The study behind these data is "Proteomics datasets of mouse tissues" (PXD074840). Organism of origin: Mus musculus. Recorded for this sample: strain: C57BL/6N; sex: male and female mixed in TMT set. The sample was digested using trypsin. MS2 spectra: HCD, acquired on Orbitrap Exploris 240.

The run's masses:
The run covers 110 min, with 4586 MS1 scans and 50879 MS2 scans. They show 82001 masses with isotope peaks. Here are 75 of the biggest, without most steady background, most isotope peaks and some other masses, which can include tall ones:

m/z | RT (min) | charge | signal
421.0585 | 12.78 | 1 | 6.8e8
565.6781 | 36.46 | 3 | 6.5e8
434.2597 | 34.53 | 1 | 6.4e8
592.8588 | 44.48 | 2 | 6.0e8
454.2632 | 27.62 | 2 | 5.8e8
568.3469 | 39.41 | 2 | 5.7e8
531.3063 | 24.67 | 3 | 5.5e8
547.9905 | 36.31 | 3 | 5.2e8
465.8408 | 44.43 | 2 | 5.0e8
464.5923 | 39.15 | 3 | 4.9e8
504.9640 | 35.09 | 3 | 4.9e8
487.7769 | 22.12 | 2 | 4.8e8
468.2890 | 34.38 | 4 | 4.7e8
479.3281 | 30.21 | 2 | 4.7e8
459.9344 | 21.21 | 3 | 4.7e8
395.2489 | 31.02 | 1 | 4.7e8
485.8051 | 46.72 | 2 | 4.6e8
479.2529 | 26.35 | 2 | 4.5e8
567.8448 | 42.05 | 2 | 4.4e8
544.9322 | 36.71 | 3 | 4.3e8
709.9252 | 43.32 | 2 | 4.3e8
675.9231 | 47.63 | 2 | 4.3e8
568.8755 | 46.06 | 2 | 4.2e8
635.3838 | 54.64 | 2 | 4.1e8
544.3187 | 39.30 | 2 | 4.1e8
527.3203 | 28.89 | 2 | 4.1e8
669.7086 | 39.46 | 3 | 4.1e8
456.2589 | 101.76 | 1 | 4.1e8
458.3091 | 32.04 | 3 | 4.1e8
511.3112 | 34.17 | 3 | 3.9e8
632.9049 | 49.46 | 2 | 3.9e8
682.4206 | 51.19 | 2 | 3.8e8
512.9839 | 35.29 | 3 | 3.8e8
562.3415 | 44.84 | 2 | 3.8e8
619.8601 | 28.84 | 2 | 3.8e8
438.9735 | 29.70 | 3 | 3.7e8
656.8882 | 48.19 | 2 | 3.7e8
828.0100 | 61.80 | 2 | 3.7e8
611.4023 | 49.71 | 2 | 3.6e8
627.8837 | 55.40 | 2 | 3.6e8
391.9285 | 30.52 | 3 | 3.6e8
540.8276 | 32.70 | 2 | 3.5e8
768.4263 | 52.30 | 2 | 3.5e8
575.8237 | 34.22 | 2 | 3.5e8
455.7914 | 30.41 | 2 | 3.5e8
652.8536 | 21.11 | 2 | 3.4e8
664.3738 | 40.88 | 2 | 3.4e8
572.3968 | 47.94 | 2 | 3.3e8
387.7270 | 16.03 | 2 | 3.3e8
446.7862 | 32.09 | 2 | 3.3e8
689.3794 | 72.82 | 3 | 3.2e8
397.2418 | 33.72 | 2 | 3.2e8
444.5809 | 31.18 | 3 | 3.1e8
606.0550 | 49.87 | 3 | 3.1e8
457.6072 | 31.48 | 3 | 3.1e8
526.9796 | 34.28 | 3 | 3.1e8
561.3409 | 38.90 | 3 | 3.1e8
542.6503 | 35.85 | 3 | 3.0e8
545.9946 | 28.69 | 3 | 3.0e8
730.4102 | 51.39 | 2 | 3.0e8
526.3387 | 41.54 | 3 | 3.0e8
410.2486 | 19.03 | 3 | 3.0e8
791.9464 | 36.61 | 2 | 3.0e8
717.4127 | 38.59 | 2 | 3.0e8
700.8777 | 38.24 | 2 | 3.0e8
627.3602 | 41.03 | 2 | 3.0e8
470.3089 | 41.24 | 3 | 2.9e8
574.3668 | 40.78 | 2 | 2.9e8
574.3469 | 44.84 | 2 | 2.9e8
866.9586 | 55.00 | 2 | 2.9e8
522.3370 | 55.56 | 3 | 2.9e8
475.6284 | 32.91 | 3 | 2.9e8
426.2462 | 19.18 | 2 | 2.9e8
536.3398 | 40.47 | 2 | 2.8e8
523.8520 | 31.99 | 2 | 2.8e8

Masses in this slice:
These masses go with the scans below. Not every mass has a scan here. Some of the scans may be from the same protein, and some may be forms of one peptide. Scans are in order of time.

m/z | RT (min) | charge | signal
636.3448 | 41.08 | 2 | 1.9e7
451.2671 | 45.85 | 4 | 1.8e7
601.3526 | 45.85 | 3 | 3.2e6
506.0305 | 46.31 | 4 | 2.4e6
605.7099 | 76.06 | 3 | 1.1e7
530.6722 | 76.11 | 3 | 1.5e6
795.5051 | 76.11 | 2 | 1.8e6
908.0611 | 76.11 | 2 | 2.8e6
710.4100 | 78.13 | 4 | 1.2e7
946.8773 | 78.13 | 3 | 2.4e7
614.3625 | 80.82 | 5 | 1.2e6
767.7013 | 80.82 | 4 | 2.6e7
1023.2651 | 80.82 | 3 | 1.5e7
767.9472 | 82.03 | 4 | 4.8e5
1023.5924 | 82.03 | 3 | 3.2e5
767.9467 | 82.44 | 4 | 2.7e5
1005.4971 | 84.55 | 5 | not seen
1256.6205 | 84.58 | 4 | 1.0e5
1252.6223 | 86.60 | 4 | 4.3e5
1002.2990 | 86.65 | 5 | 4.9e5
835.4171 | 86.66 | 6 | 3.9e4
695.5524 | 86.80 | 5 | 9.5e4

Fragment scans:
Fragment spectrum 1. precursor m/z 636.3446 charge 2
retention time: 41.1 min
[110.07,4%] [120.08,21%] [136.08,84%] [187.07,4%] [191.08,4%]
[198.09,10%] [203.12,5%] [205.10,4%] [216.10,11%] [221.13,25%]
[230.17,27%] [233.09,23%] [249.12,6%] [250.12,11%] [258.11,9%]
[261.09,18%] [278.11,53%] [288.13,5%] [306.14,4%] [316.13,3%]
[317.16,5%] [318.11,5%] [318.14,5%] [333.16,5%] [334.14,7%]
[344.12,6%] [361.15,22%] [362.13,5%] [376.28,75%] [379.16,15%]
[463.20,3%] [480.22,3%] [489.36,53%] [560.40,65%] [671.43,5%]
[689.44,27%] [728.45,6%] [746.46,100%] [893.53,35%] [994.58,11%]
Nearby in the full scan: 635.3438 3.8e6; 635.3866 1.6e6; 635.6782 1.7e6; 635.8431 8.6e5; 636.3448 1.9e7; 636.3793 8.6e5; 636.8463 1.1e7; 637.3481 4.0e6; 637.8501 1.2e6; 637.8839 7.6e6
Top hit: YNTFGEALK[+229.1629] [0.99]
Identified fragments: {"746.46": "y_5", "136.08": "immonium Y", "376.28": "y_1", "560.40": "y_3", "489.36": "y_2", "278.11": "b_2", "893.53": "y_6", "689.44": "y_4", "230.17": "tag ion", "221.13": "int TF-CO", "361.15": "b_3-H2O", "120.08": "immonium F", "261.09": "b_2-NH3", "379.16": "b_3", "994.58": "y_7", "250.12": "a_2", "216.10": "int NT", "198.09": "int NT-H2O", "258.11": "int GEA", "334.14": "int FGE", "728.45": "y_5-H2O", "249.12": "int TF", "288.13": "int TFG-H2O", "671.43": "y_4-H2O", "362.13": "b_3-NH3", "187.07": "int GE", "205.10": "int FG", "306.14": "int TFG", "316.13": "int FGE-H2O"}

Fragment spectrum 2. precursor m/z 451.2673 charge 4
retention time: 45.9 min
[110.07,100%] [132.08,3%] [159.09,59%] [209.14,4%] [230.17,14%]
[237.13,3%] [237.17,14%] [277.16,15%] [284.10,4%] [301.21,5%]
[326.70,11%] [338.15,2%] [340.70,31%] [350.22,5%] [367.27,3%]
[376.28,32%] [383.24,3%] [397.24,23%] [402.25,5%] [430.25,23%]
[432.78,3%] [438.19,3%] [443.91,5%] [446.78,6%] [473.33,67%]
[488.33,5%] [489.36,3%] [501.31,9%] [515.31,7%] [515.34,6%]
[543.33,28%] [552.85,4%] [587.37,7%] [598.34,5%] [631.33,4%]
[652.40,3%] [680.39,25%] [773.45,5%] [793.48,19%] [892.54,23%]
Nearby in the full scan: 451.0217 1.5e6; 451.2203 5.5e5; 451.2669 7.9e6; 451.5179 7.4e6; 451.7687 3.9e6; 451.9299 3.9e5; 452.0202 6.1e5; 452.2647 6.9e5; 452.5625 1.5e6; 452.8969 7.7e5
Top hit: [+229.1629]-AELHLVHWNPK[+229.1629] [0.99]
Identified fragments: {"110.07": "immonium H", "473.33": "y_2", "159.09": "immonium W", "376.28": "y_1", "340.70": "b_4++", "543.33": "b_3", "680.39": "b_4", "430.25": "b_2", "397.24": "b_5++", "892.54": "b_6", "793.48": "b_5", "230.17": "tag ion", "237.17": "y_2++", "515.31": "b_7++", "587.37": "y_3", "515.34": "a_3", "446.78": "b_6++", "350.22": "int HLV", "402.25": "a_2", "443.91": "b_9+++", "301.21": "b_1", "773.45": "y_4", "209.14": "int VH-CO", "652.40": "a_4", "237.13": "int VH", "438.19": "int HWN"}

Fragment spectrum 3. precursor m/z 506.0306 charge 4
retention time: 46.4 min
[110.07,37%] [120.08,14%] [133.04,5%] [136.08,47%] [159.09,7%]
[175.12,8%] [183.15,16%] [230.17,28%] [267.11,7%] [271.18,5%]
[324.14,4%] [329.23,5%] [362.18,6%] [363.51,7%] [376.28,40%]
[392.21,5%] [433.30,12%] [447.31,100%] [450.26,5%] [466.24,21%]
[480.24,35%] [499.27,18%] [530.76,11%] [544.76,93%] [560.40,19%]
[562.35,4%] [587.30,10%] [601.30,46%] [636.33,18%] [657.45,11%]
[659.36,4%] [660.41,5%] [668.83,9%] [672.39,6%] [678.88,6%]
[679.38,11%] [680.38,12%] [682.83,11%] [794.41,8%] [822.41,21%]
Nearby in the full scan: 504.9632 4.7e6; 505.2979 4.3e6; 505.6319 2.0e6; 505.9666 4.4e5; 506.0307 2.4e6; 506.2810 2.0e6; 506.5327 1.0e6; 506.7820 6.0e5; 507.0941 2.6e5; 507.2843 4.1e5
Top hit: [+229.1629]-GPDHWHELYPIAK[+229.1629] [0.99]
Identified fragments: {"447.31": "y_2", "544.76": "b_7++", "136.08": "immonium Y", "601.30": "b_8++", "376.28": "y_1", "110.07": "immonium H", "480.24": "b_6++", "230.17": "tag ion", "822.41": "b_5", "560.40": "y_3", "499.27": "b_3", "636.33": "b_4", "682.83": "b_9++", "657.45": "y_4", "794.41": "a_5", "159.09": "immonium W", "267.11": "int HE", "363.51": "b_7+++", "329.23": "y_4++", "324.14": "int HW"}

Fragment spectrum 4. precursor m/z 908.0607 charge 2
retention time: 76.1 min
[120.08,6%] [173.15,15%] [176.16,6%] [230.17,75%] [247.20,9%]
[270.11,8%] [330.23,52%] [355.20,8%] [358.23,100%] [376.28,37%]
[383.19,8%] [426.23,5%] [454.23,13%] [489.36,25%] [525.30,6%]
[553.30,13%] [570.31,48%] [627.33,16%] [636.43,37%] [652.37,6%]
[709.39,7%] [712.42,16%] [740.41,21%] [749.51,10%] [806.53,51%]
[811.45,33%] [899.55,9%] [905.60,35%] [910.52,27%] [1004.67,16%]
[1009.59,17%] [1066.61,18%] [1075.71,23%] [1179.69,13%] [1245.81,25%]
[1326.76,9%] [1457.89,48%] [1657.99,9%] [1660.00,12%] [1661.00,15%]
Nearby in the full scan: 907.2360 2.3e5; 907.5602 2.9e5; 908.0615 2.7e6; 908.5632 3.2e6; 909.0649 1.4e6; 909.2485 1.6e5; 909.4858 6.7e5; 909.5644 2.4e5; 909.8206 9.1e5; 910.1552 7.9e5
Top hit: [+229.1629]-QPDGIAVVGIFLK[+229.1629] [0.99]
Identified fragments: {"358.23": "b_1", "230.17": "tag ion", "330.23": "a_1", "806.53": "y_5", "570.31": "b_3", "1457.89": "y_12", "636.43": "y_3", "376.28": "y_1", "905.60": "y_6", "811.45": "b_6", "910.52": "b_7", "1245.81": "y_10", "489.36": "y_2", "1075.71": "y_8", "740.41": "b_5", "1066.61": "b_9", "1009.59": "b_8", "1004.67": "y_7", "627.33": "b_4", "712.42": "a_5", "454.23": "int PDGIA", "553.30": "int PDGIAV", "1179.69": "b_10", "749.51": "y_4", "1326.76": "b_11", "899.55": "prec-NH3++", "270.11": "int PDG", "383.19": "int PDGI", "120.08": "immonium F"}

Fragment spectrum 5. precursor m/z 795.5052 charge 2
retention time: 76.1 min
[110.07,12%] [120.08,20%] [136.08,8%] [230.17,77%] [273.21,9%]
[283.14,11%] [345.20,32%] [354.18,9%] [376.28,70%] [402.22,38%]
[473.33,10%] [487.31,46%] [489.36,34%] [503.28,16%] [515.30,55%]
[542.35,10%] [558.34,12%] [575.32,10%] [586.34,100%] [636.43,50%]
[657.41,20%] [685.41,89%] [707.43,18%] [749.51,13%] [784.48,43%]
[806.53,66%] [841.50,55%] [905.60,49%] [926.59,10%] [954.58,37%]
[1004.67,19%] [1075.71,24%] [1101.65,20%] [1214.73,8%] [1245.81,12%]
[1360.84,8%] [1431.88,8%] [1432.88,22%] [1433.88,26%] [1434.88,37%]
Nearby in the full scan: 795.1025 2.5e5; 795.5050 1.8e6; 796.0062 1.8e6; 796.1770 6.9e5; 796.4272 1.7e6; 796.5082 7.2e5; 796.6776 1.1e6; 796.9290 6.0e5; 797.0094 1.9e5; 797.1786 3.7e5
Compared with scan 4, this peptide measures about 225.11 Da lighter. The two peak together, so the shorter may have broken off the longer in the ion source. The peaks in common include that scan's y_2, y_3, y_4, y_5, y_6, y_7, y_8 and y_10. Shifted by that mass: scan 4's b_3 to 345.20 (b_1 here), b_4 to 402.22 (b_2 here), b_5 to 515.30 (b_3 here), b_6 to 586.34 (b_4 here), b_7 to 685.41 (b_5 here).
Top hit: [+229.1629]-DGIAVVGIFLK[+229.1629] [0.99]
Identified fragments: {"586.34": "b_4", "685.41": "b_5", "230.17": "tag ion", "376.28": "y_1", "806.53": "y_5", "515.30": "b_3", "841.50": "b_7", "636.43": "y_3", "905.60": "y_6", "487.31": "a_3", "784.48": "b_6", "402.22": "b_2", "954.58": "b_8", "489.36": "y_2", "345.20": "b_1", "1075.71": "y_8", "120.08": "immonium F", "1101.65": "b_9", "657.41": "a_5", "1004.67": "y_7", "749.51": "y_4", "1245.81": "y_10", "558.34": "a_4", "926.59": "a_8", "1214.73": "b_10"}

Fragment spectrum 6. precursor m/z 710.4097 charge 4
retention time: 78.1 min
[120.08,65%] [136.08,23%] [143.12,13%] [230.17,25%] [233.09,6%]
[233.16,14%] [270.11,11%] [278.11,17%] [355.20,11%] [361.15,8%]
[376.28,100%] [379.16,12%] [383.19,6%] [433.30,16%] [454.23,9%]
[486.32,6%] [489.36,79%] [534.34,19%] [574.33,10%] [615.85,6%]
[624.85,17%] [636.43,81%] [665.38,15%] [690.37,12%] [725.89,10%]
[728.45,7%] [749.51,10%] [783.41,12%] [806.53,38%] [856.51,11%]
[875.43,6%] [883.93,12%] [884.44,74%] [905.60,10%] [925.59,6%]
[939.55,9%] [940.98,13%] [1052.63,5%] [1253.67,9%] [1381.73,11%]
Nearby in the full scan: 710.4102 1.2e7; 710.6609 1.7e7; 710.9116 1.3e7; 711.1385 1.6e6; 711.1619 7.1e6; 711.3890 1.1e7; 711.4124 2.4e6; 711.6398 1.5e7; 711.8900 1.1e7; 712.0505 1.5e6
Compared with scan 4, this peptide measures about 1023.50 Da heavier. The peaks in common include scan 4's y_1, y_2, y_3, y_4, y_5 and y_6. Moved by the same mass: scan 4's b_1 to 1381.73 (b_10 here).
Top hit: YNTFGEALK[+229.1629]QPDGIAVVGIFLK[+229.1629] [0.90]
Identified fragments: {"376.28": "y_1", "636.43": "y_3", "489.36": "y_2", "120.08": "immonium F", "806.53": "y_5", "230.17": "tag ion", "136.08": "immonium Y", "278.11": "b_2", "379.16": "b_3", "1381.73": "b_10", "270.11": "int PDG", "749.51": "y_4", "905.60": "y_6", "1253.67": "b_9", "454.23": "int PDGIA", "361.15": "b_3-H2O", "383.19": "int PDGI", "486.32": "int K[+229.1629]Q"}

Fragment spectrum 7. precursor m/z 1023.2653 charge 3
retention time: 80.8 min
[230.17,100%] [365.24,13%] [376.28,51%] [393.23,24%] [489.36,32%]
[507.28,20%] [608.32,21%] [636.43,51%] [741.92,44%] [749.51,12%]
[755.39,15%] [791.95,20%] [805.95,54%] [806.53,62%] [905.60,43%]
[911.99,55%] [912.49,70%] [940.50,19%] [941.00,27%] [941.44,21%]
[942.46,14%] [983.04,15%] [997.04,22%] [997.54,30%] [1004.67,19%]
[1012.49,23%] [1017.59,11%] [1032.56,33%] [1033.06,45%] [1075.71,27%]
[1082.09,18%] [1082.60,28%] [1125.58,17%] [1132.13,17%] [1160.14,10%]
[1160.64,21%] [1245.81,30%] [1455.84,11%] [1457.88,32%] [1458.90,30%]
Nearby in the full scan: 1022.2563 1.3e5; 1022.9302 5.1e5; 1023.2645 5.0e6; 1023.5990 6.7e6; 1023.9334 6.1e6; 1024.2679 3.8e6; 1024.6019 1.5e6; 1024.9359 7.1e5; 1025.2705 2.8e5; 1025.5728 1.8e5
Against scan 6, this peptide measures about 229.16 Da heavier. Recurring here: scan 6's y_1, y_2, y_3, y_4, y_5 and y_6. Shifted by that mass: scan 6's b_2 to 507.28, b_3 to 608.32.
Top hit: [+229.1629]-YNTFGEALK[+229.1629]QPDGIAVVGIFLK[+229.1629] [0.99]
Identified fragments: {"230.17": "tag ion", "912.49": "b_12++ 13C", "806.53": "y_5", "911.99": "b_12++", "805.95": "b_10++", "636.43": "y_3", "376.28": "y_1", "1033.06": "b_15++ 13C", "741.92": "b_9++", "905.60": "y_6", "1032.56": "b_15++", "1457.88": "y_12", "489.36": "y_2", "997.54": "b_14++ 13C", "1245.81": "y_10", "1082.60": "b_16++ 13C", "941.00": "b_13++ 13C", "1075.71": "y_8", "393.23": "b_1", "1012.49": "b_7", "997.04": "b_14++", "1160.64": "b_18++ 13C", "608.32": "b_3", "507.28": "b_2", "1004.67": "y_7", "940.50": "b_13++", "1082.09": "b_16++", "1125.58": "b_8", "755.39": "b_4", "365.24": "a_1", "749.51": "y_4", "1017.59": "prec-NH3+++", "1160.14": "b_18++"}

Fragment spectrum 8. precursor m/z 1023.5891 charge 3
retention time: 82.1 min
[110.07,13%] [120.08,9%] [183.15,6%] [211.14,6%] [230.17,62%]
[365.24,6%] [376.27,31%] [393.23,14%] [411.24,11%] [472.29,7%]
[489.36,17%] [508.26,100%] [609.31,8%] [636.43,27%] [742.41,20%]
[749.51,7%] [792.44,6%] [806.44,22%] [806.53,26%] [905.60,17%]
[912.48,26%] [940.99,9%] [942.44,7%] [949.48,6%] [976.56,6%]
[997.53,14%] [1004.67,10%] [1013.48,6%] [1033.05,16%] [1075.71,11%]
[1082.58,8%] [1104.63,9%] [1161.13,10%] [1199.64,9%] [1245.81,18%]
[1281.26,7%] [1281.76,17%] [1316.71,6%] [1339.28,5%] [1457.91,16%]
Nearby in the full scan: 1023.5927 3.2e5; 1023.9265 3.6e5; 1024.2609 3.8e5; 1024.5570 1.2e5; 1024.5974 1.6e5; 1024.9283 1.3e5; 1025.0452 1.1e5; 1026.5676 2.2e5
Relative to scan 7, this peptide measures about 0.97 Da heavier. Recurring here: that scan's y_2, y_3, y_4, y_5, y_6, y_7, y_8 and y_10. Moved by the same mass, divided by the ion's charge: that scan's b_2 to 508.26, b_3 to 609.31, b_7 to 1013.48, b_9++ to 742.41, b_10++ to 806.44.
Top hit: [+229.1629]-YN[+0.9840]TFGEALK[+229.1629]QPDGIAVVGIFLK[+229.1629] [0.99]
Identified fragments: {"508.26": "b_2", "230.17": "tag ion", "376.27": "y_1", "636.43": "y_3", "912.48": "b_12++", "806.53": "y_5", "806.44": "b_10++", "742.41": "b_9++", "1245.81": "y_10", "489.36": "y_2", "1281.76": "y_20++ 13C", "905.60": "y_6", "1033.05": "b_15++", "997.53": "b_14++", "393.23": "b_1", "1075.71": "y_8", "1004.67": "y_7", "940.99": "b_13++", "120.08": "immonium F", "609.31": "b_3", "1082.58": "b_16++", "1281.26": "y_20++", "942.44": "b_6", "749.51": "y_4", "365.24": "a_1", "1013.48": "b_7"}

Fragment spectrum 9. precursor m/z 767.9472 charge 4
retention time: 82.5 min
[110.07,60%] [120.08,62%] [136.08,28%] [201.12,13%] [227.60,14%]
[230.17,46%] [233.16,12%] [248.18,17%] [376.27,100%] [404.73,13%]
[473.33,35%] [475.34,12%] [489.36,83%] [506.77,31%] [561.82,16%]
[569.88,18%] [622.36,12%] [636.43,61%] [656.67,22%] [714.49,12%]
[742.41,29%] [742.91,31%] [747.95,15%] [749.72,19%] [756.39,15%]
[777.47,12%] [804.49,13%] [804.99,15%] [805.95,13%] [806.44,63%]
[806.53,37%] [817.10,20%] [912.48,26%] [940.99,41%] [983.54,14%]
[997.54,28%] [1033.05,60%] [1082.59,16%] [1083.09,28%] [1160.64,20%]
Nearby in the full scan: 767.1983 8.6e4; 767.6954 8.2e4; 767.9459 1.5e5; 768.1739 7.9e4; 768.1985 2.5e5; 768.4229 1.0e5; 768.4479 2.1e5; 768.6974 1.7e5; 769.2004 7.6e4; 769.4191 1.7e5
Same neutral mass as scan 8, at another charge and at about the same time. Recurring here: scan 8's b_13++, b_14++, b_15++, b_16++, y_1, y_2, y_3 and y_5.
Top hit: [+229.1629]-YN[+0.9840]TFGEALK[+229.1629]QPDGIAVVGIFLK[+229.1629] [0.90]
Identified fragments: {"376.27": "y_1", "489.36": "y_2", "806.44": "b_10++", "120.08": "immonium F", "636.43": "y_3", "1033.05": "b_15++", "230.17": "tag ion", "940.99": "b_13++", "806.53": "y_5", "742.91": "b_9++ 13C", "742.41": "b_9++", "136.08": "immonium Y", "997.54": "b_14++", "1083.09": "b_16++ 13C", "912.48": "b_12++", "1160.64": "b_18++", "1082.59": "b_16++"}

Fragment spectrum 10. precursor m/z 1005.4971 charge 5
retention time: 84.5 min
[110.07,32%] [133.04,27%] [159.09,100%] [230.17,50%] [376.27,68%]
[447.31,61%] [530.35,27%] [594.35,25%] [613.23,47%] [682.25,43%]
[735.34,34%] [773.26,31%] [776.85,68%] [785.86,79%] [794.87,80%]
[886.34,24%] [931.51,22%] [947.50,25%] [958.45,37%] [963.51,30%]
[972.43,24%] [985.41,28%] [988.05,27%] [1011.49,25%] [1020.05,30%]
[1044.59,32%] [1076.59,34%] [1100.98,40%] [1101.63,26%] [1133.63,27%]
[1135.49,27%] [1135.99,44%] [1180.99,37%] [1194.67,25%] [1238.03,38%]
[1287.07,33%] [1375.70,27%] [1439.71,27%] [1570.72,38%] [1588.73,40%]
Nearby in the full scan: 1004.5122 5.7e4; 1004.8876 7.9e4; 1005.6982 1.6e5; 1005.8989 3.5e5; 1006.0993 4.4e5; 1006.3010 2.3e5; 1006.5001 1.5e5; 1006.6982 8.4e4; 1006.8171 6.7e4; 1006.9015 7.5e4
Top hit: [+229.1629]-DYWTYHGSFTTPPC[+57.0215]EEC[+57.0215]IVWLLLK[+229.1629]EPMTVSSDQM[+15.9949]AK[+229.1629] [0.90]
Identified fragments: {"159.09": "immonium W", "794.87": "b_11++", "785.86": "b_11-H2O++", "376.27": "y_1", "447.31": "y_2", "230.17": "tag ion", "613.23": "int PPC[+57.0215]EE", "1100.98": "b_16++", "1588.73": "b_11", "1570.72": "b_11-H2O", "1180.99": "b_17++", "958.45": "b_5", "735.34": "b_10-H2O++", "1076.59": "y_15++", "1287.07": "b_19++", "110.07": "immonium H", "1044.59": "y_15-CH4SO++", "773.26": "int PPC[+57.0215]EEC[+57.0215]", "1020.05": "y_14++", "963.51": "y_13++", "1439.71": "y_11", "988.05": "y_14-CH4SO++", "133.04": "immonium C(cam)", "1375.70": "y_11-CH4SO", "530.35": "y_3-CH4SO", "594.35": "y_3", "947.50": "y_7-CH4SO", "1011.49": "y_7", "931.51": "y_13-CH4SO++"}

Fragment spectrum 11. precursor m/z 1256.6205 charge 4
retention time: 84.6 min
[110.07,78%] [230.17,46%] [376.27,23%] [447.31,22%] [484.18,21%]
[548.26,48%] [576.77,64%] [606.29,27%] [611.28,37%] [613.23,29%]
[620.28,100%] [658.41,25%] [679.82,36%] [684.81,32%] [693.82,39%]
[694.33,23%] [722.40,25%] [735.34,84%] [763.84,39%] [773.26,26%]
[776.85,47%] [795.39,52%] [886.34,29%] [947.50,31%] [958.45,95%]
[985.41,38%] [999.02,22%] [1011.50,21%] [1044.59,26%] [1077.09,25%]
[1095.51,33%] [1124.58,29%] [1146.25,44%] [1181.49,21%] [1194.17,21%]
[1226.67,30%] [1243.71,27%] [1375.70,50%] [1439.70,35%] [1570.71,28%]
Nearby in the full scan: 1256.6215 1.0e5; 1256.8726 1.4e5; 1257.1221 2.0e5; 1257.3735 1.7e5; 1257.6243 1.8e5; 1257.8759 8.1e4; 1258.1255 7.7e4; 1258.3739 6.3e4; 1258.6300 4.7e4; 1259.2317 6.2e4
Same neutral mass as scan 10, in a different charge state and at about the same time. The peaks in common include that scan's b_5, y_1, y_2, y_7 and y_11.
Top hit: [+229.1629]-DYWTYHGSFTTPPC[+57.0215]EEC[+57.0215]IVWLLLK[+229.1629]EPMTVSSDQM[+15.9949]AK[+229.1629] [0.90]
Identified fragments: {"620.28": "b_8++", "958.45": "b_5", "735.34": "b_10-H2O++", "110.07": "immonium H", "576.77": "b_7++", "795.39": "b_4", "1375.70": "y_11-CH4SO", "548.26": "b_6++", "230.17": "tag ion", "693.82": "b_9++", "611.28": "b_8-H2O++", "1439.70": "y_11", "1095.51": "b_6", "684.81": "b_9-H2O++", "947.50": "y_7-CH4SO", "613.23": "int PPC[+57.0215]EE", "1570.71": "b_11-H2O", "773.26": "int PPC[+57.0215]EEC[+57.0215]", "722.40": "y_4", "658.41": "y_4-CH4SO", "694.33": "b_3", "376.27": "y_1", "447.31": "y_2", "1011.50": "y_7", "484.18": "int PPC[+57.0215]E"}

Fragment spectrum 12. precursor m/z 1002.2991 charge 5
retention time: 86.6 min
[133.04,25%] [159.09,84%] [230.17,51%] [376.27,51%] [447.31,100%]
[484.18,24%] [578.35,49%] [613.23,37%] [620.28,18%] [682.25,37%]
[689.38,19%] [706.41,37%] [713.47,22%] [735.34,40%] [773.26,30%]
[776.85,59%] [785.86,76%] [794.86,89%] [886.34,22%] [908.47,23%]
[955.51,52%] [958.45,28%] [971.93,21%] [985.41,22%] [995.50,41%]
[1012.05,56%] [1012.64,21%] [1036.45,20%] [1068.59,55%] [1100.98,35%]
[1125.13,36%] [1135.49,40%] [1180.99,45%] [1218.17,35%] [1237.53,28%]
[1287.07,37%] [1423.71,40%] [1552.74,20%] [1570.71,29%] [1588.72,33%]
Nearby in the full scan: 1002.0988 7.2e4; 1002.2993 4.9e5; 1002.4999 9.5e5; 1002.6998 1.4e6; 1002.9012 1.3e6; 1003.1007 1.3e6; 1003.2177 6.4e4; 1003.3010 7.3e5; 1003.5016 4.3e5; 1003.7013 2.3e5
Relative to scan 10, this peptide measures about 15.99 Da lighter. Shared peaks include scan 10's b_5, b_11, b_11++, b_16++, b_17++, b_19++, y_1 and y_2. Shifted by that mass, divided by the ion's charge: that scan's y_3 to 578.35, y_7 to 995.50, y_11 to 1423.71, y_13++ to 955.51, y_14++ to 1012.05.
Top hit: [+229.1629]-DYWTYHGSFTTPPC[+57.0215]EEC[+57.0215]IVWLLLK[+229.1629]EPMTVSSDQMAK[+229.1629] [0.99]
Identified fragments: {"447.31": "y_2", "794.86": "b_11++", "159.09": "immonium W", "785.86": "b_11-H2O++", "1012.05": "y_14++", "1068.59": "y_15++", "955.51": "y_13++", "230.17": "tag ion", "376.27": "y_1", "578.35": "y_3", "1180.99": "b_17++", "995.50": "y_7", "1423.71": "y_11", "735.34": "b_10-H2O++", "1287.07": "b_19++", "706.41": "y_4", "613.23": "int PPC[+57.0215]EE", "1125.13": "y_16++", "1218.17": "y_17++", "1100.98": "b_16++", "1588.72": "b_11", "773.26": "int PPC[+57.0215]EEC[+57.0215]", "1570.71": "b_11-H2O", "958.45": "b_5", "1237.53": "b_18++", "133.04": "immonium C(cam)", "484.18": "int PPC[+57.0215]E", "908.47": "y_6", "713.47": "int LLK[+229.1629]E", "971.93": "b_14++", "1552.74": "y_12", "1036.45": "b_15++", "689.38": "y_4-NH3", "620.28": "b_8++"}

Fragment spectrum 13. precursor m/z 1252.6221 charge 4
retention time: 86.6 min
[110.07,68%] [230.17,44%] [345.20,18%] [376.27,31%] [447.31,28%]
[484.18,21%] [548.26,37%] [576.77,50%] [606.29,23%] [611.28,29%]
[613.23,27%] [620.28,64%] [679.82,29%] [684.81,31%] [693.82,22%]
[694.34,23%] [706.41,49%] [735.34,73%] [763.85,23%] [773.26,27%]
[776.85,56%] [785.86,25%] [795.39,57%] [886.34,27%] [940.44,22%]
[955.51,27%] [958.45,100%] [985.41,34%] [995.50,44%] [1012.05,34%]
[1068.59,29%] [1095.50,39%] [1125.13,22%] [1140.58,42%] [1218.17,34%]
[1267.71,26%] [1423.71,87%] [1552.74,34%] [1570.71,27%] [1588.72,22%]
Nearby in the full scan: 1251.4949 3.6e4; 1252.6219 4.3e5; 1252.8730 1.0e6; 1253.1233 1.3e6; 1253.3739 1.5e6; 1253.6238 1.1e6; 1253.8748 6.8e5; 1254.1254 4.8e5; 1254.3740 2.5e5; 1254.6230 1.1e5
Same neutral mass as scan 12, in a different charge state and at about the same time. Shared peaks include scan 12's y_7, y_11, y_12, y_13++, y_14++, y_15++, y_16++ and y_17++.
Top hit: [+229.1629]-DYWTYHGSFTTPPC[+57.0215]EEC[+57.0215]IVWLLLK[+229.1629]EPMTVSSDQMAK[+229.1629] [0.99]
Identified fragments: {"958.45": "b_5", "1423.71": "y_11", "735.34": "b_10-H2O++", "110.07": "immonium H", "620.28": "b_8++", "795.39": "b_4", "576.77": "b_7++", "706.41": "y_4", "995.50": "y_7", "230.17": "tag ion", "1140.58": "y_25+++", "1095.50": "b_6", "548.26": "b_6++", "1218.17": "y_17++", "1012.05": "y_14++", "1552.74": "y_12", "376.27": "y_1", "684.81": "b_9-H2O++", "611.28": "b_8-H2O++", "1068.59": "y_15++", "447.31": "y_2", "613.23": "int PPC[+57.0215]EE", "955.51": "y_13++", "773.26": "int PPC[+57.0215]EEC[+57.0215]", "1570.71": "b_11-H2O", "1267.71": "y_18++", "785.86": "b_11-H2O++", "694.34": "b_3", "1588.72": "b_11", "940.44": "b_5-H2O", "1125.13": "y_16++", "693.82": "b_9++", "484.18": "int PPC[+57.0215]E", "345.20": "b_1"}

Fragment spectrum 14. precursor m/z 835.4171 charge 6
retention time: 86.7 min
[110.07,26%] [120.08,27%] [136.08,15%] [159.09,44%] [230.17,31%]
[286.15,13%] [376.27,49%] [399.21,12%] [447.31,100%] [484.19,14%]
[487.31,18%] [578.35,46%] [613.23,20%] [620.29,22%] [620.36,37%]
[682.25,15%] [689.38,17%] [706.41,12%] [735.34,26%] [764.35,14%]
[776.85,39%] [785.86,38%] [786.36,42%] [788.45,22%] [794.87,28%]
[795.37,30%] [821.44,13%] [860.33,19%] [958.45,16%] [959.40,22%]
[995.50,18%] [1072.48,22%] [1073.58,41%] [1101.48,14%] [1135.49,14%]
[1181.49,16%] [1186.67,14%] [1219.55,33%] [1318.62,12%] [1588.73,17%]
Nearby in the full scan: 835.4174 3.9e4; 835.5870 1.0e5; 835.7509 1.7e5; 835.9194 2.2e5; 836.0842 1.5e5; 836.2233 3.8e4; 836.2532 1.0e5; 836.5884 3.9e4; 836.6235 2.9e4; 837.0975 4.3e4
Same neutral mass as scan 12, in a different charge state and at about the same time. The peaks in common include scan 12's b_8++, b_11, b_11++, y_1, y_2, y_3, y_4 and y_7.
Top hit: [+229.1629]-DYWTYHGSFTTPPC[+57.0215]EEC[+57.0215]IVWLLLK[+229.1629]EPMTVSSDQMAK[+229.1629] [0.90]
Identified fragments: {"447.31": "y_2", "376.27": "y_1", "578.35": "y_3", "159.09": "immonium W", "786.36": "b_11-H2O++ 13C", "785.86": "b_11-H2O++", "230.17": "tag ion", "795.37": "b_11++ 13C", "794.87": "b_11++", "120.08": "immonium F", "735.34": "b_10-H2O++", "110.07": "immonium H", "620.29": "b_8++", "613.23": "int PPC[+57.0215]EE", "995.50": "y_7", "487.31": "int K[+229.1629]E", "689.38": "y_4-NH3", "1588.73": "b_11", "958.45": "b_5", "136.08": "immonium Y", "484.19": "int PPC[+57.0215]E", "821.44": "y_5", "286.15": "int VW", "706.41": "y_4"}

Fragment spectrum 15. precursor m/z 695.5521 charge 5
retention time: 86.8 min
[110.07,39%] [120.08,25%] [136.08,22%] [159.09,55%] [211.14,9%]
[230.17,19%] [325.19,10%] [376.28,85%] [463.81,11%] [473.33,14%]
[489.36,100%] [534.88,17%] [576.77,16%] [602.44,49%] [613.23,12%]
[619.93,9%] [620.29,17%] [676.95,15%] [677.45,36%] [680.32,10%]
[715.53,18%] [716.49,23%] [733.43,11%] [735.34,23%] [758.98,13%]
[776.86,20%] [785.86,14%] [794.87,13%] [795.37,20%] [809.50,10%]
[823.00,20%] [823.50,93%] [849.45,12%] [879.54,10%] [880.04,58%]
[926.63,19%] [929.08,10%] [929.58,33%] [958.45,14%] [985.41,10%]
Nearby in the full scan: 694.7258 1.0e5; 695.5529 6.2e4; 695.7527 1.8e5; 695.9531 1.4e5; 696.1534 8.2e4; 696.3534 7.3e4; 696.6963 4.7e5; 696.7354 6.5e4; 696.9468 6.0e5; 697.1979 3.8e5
Compared with scan 14, this peptide measures about 1533.73 Da lighter. The peaks in common include scan 14's b_5, b_8++, b_11++ and y_1.
Top hit: [+229.1629]-DYWTYHGSFTTPPC[+57.0215]EEC[+57.0215]IVWLLLK[+229.1629] [0.90]
Identified fragments: {"489.36": "y_2", "376.28": "y_1", "159.09": "immonium W", "602.44": "y_3", "110.07": "immonium H", "120.08": "immonium F", "735.34": "b_10-H2O++", "136.08": "immonium Y", "795.37": "b_11++ 13C", "230.17": "tag ion", "715.53": "y_4", "620.29": "b_8++", "576.77": "b_7++", "785.86": "b_11-H2O++", "958.45": "b_5", "794.87": "b_11++", "613.23": "int PPC[+57.0215]EE"}

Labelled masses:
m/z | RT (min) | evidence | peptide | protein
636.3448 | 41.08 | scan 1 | YNTFGEALK[+229.1629] | Ca3
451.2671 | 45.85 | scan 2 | [+229.1629]-AELHLVHWNPK[+229.1629] | Ca3
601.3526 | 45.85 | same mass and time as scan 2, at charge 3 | [+229.1629]-AELHLVHWNPK[+229.1629] | Ca3
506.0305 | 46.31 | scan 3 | [+229.1629]-GPDHWHELYPIAK[+229.1629] | Ca3
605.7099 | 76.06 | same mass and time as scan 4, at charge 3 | [+229.1629]-QPDGIAVVGIFLK[+229.1629] | Ca3
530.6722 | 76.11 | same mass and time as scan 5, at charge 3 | [+229.1629]-DGIAVVGIFLK[+229.1629] | Ca3
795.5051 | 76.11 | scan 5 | [+229.1629]-DGIAVVGIFLK[+229.1629] | Ca3
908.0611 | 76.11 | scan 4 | [+229.1629]-QPDGIAVVGIFLK[+229.1629] | Ca3
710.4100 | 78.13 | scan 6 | YNTFGEALK[+229.1629]QPDGIAVVGIFLK[+229.1629] | Ca3
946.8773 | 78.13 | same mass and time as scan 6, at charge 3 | YNTFGEALK[+229.1629]QPDGIAVVGIFLK[+229.1629] | Ca3
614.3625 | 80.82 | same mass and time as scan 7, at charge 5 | [+229.1629]-YNTFGEALK[+229.1629]QPDGIAVVGIFLK[+229.1629] | Ca3
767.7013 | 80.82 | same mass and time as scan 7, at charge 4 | [+229.1629]-YNTFGEALK[+229.1629]QPDGIAVVGIFLK[+229.1629] | Ca3
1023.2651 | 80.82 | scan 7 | [+229.1629]-YNTFGEALK[+229.1629]QPDGIAVVGIFLK[+229.1629] | Ca3
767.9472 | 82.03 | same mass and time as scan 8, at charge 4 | [+229.1629]-YN[+0.9840]TFGEALK[+229.1629]QPDGIAVVGIFLK[+229.1629] | Ca3
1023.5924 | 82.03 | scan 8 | [+229.1629]-YN[+0.9840]TFGEALK[+229.1629]QPDGIAVVGIFLK[+229.1629] | Ca3
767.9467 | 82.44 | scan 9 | [+229.1629]-YN[+0.9840]TFGEALK[+229.1629]QPDGIAVVGIFLK[+229.1629] | Ca3
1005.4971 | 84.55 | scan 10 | [+229.1629]-DYWTYHGSFTTPPC[+57.0215]EEC[+57.0215]IVWLLLK[+229.1629]EPMTVSSDQM[+15.9949]AK[+229.1629] | Ca3
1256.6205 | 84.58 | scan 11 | [+229.1629]-DYWTYHGSFTTPPC[+57.0215]EEC[+57.0215]IVWLLLK[+229.1629]EPMTVSSDQM[+15.9949]AK[+229.1629] | Ca3
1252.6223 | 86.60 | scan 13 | [+229.1629]-DYWTYHGSFTTPPC[+57.0215]EEC[+57.0215]IVWLLLK[+229.1629]EPMTVSSDQMAK[+229.1629] | Ca3
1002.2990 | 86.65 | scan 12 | [+229.1629]-DYWTYHGSFTTPPC[+57.0215]EEC[+57.0215]IVWLLLK[+229.1629]EPMTVSSDQMAK[+229.1629] | Ca3
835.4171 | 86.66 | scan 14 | [+229.1629]-DYWTYHGSFTTPPC[+57.0215]EEC[+57.0215]IVWLLLK[+229.1629]EPMTVSSDQMAK[+229.1629] | Ca3
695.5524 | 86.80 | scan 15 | [+229.1629]-DYWTYHGSFTTPPC[+57.0215]EEC[+57.0215]IVWLLLK[+229.1629] | Ca3

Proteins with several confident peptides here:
- Scans 1, 2, 3, 4, 5, 6, 7, 8, 9, 10, 11, 12, 13, 14 and 15: 8 peptides of Carbonic anhydrase 3 (Ca3, P16015). These scans cover residues 12-24, 116-148 and 189-224 of its 260 residues.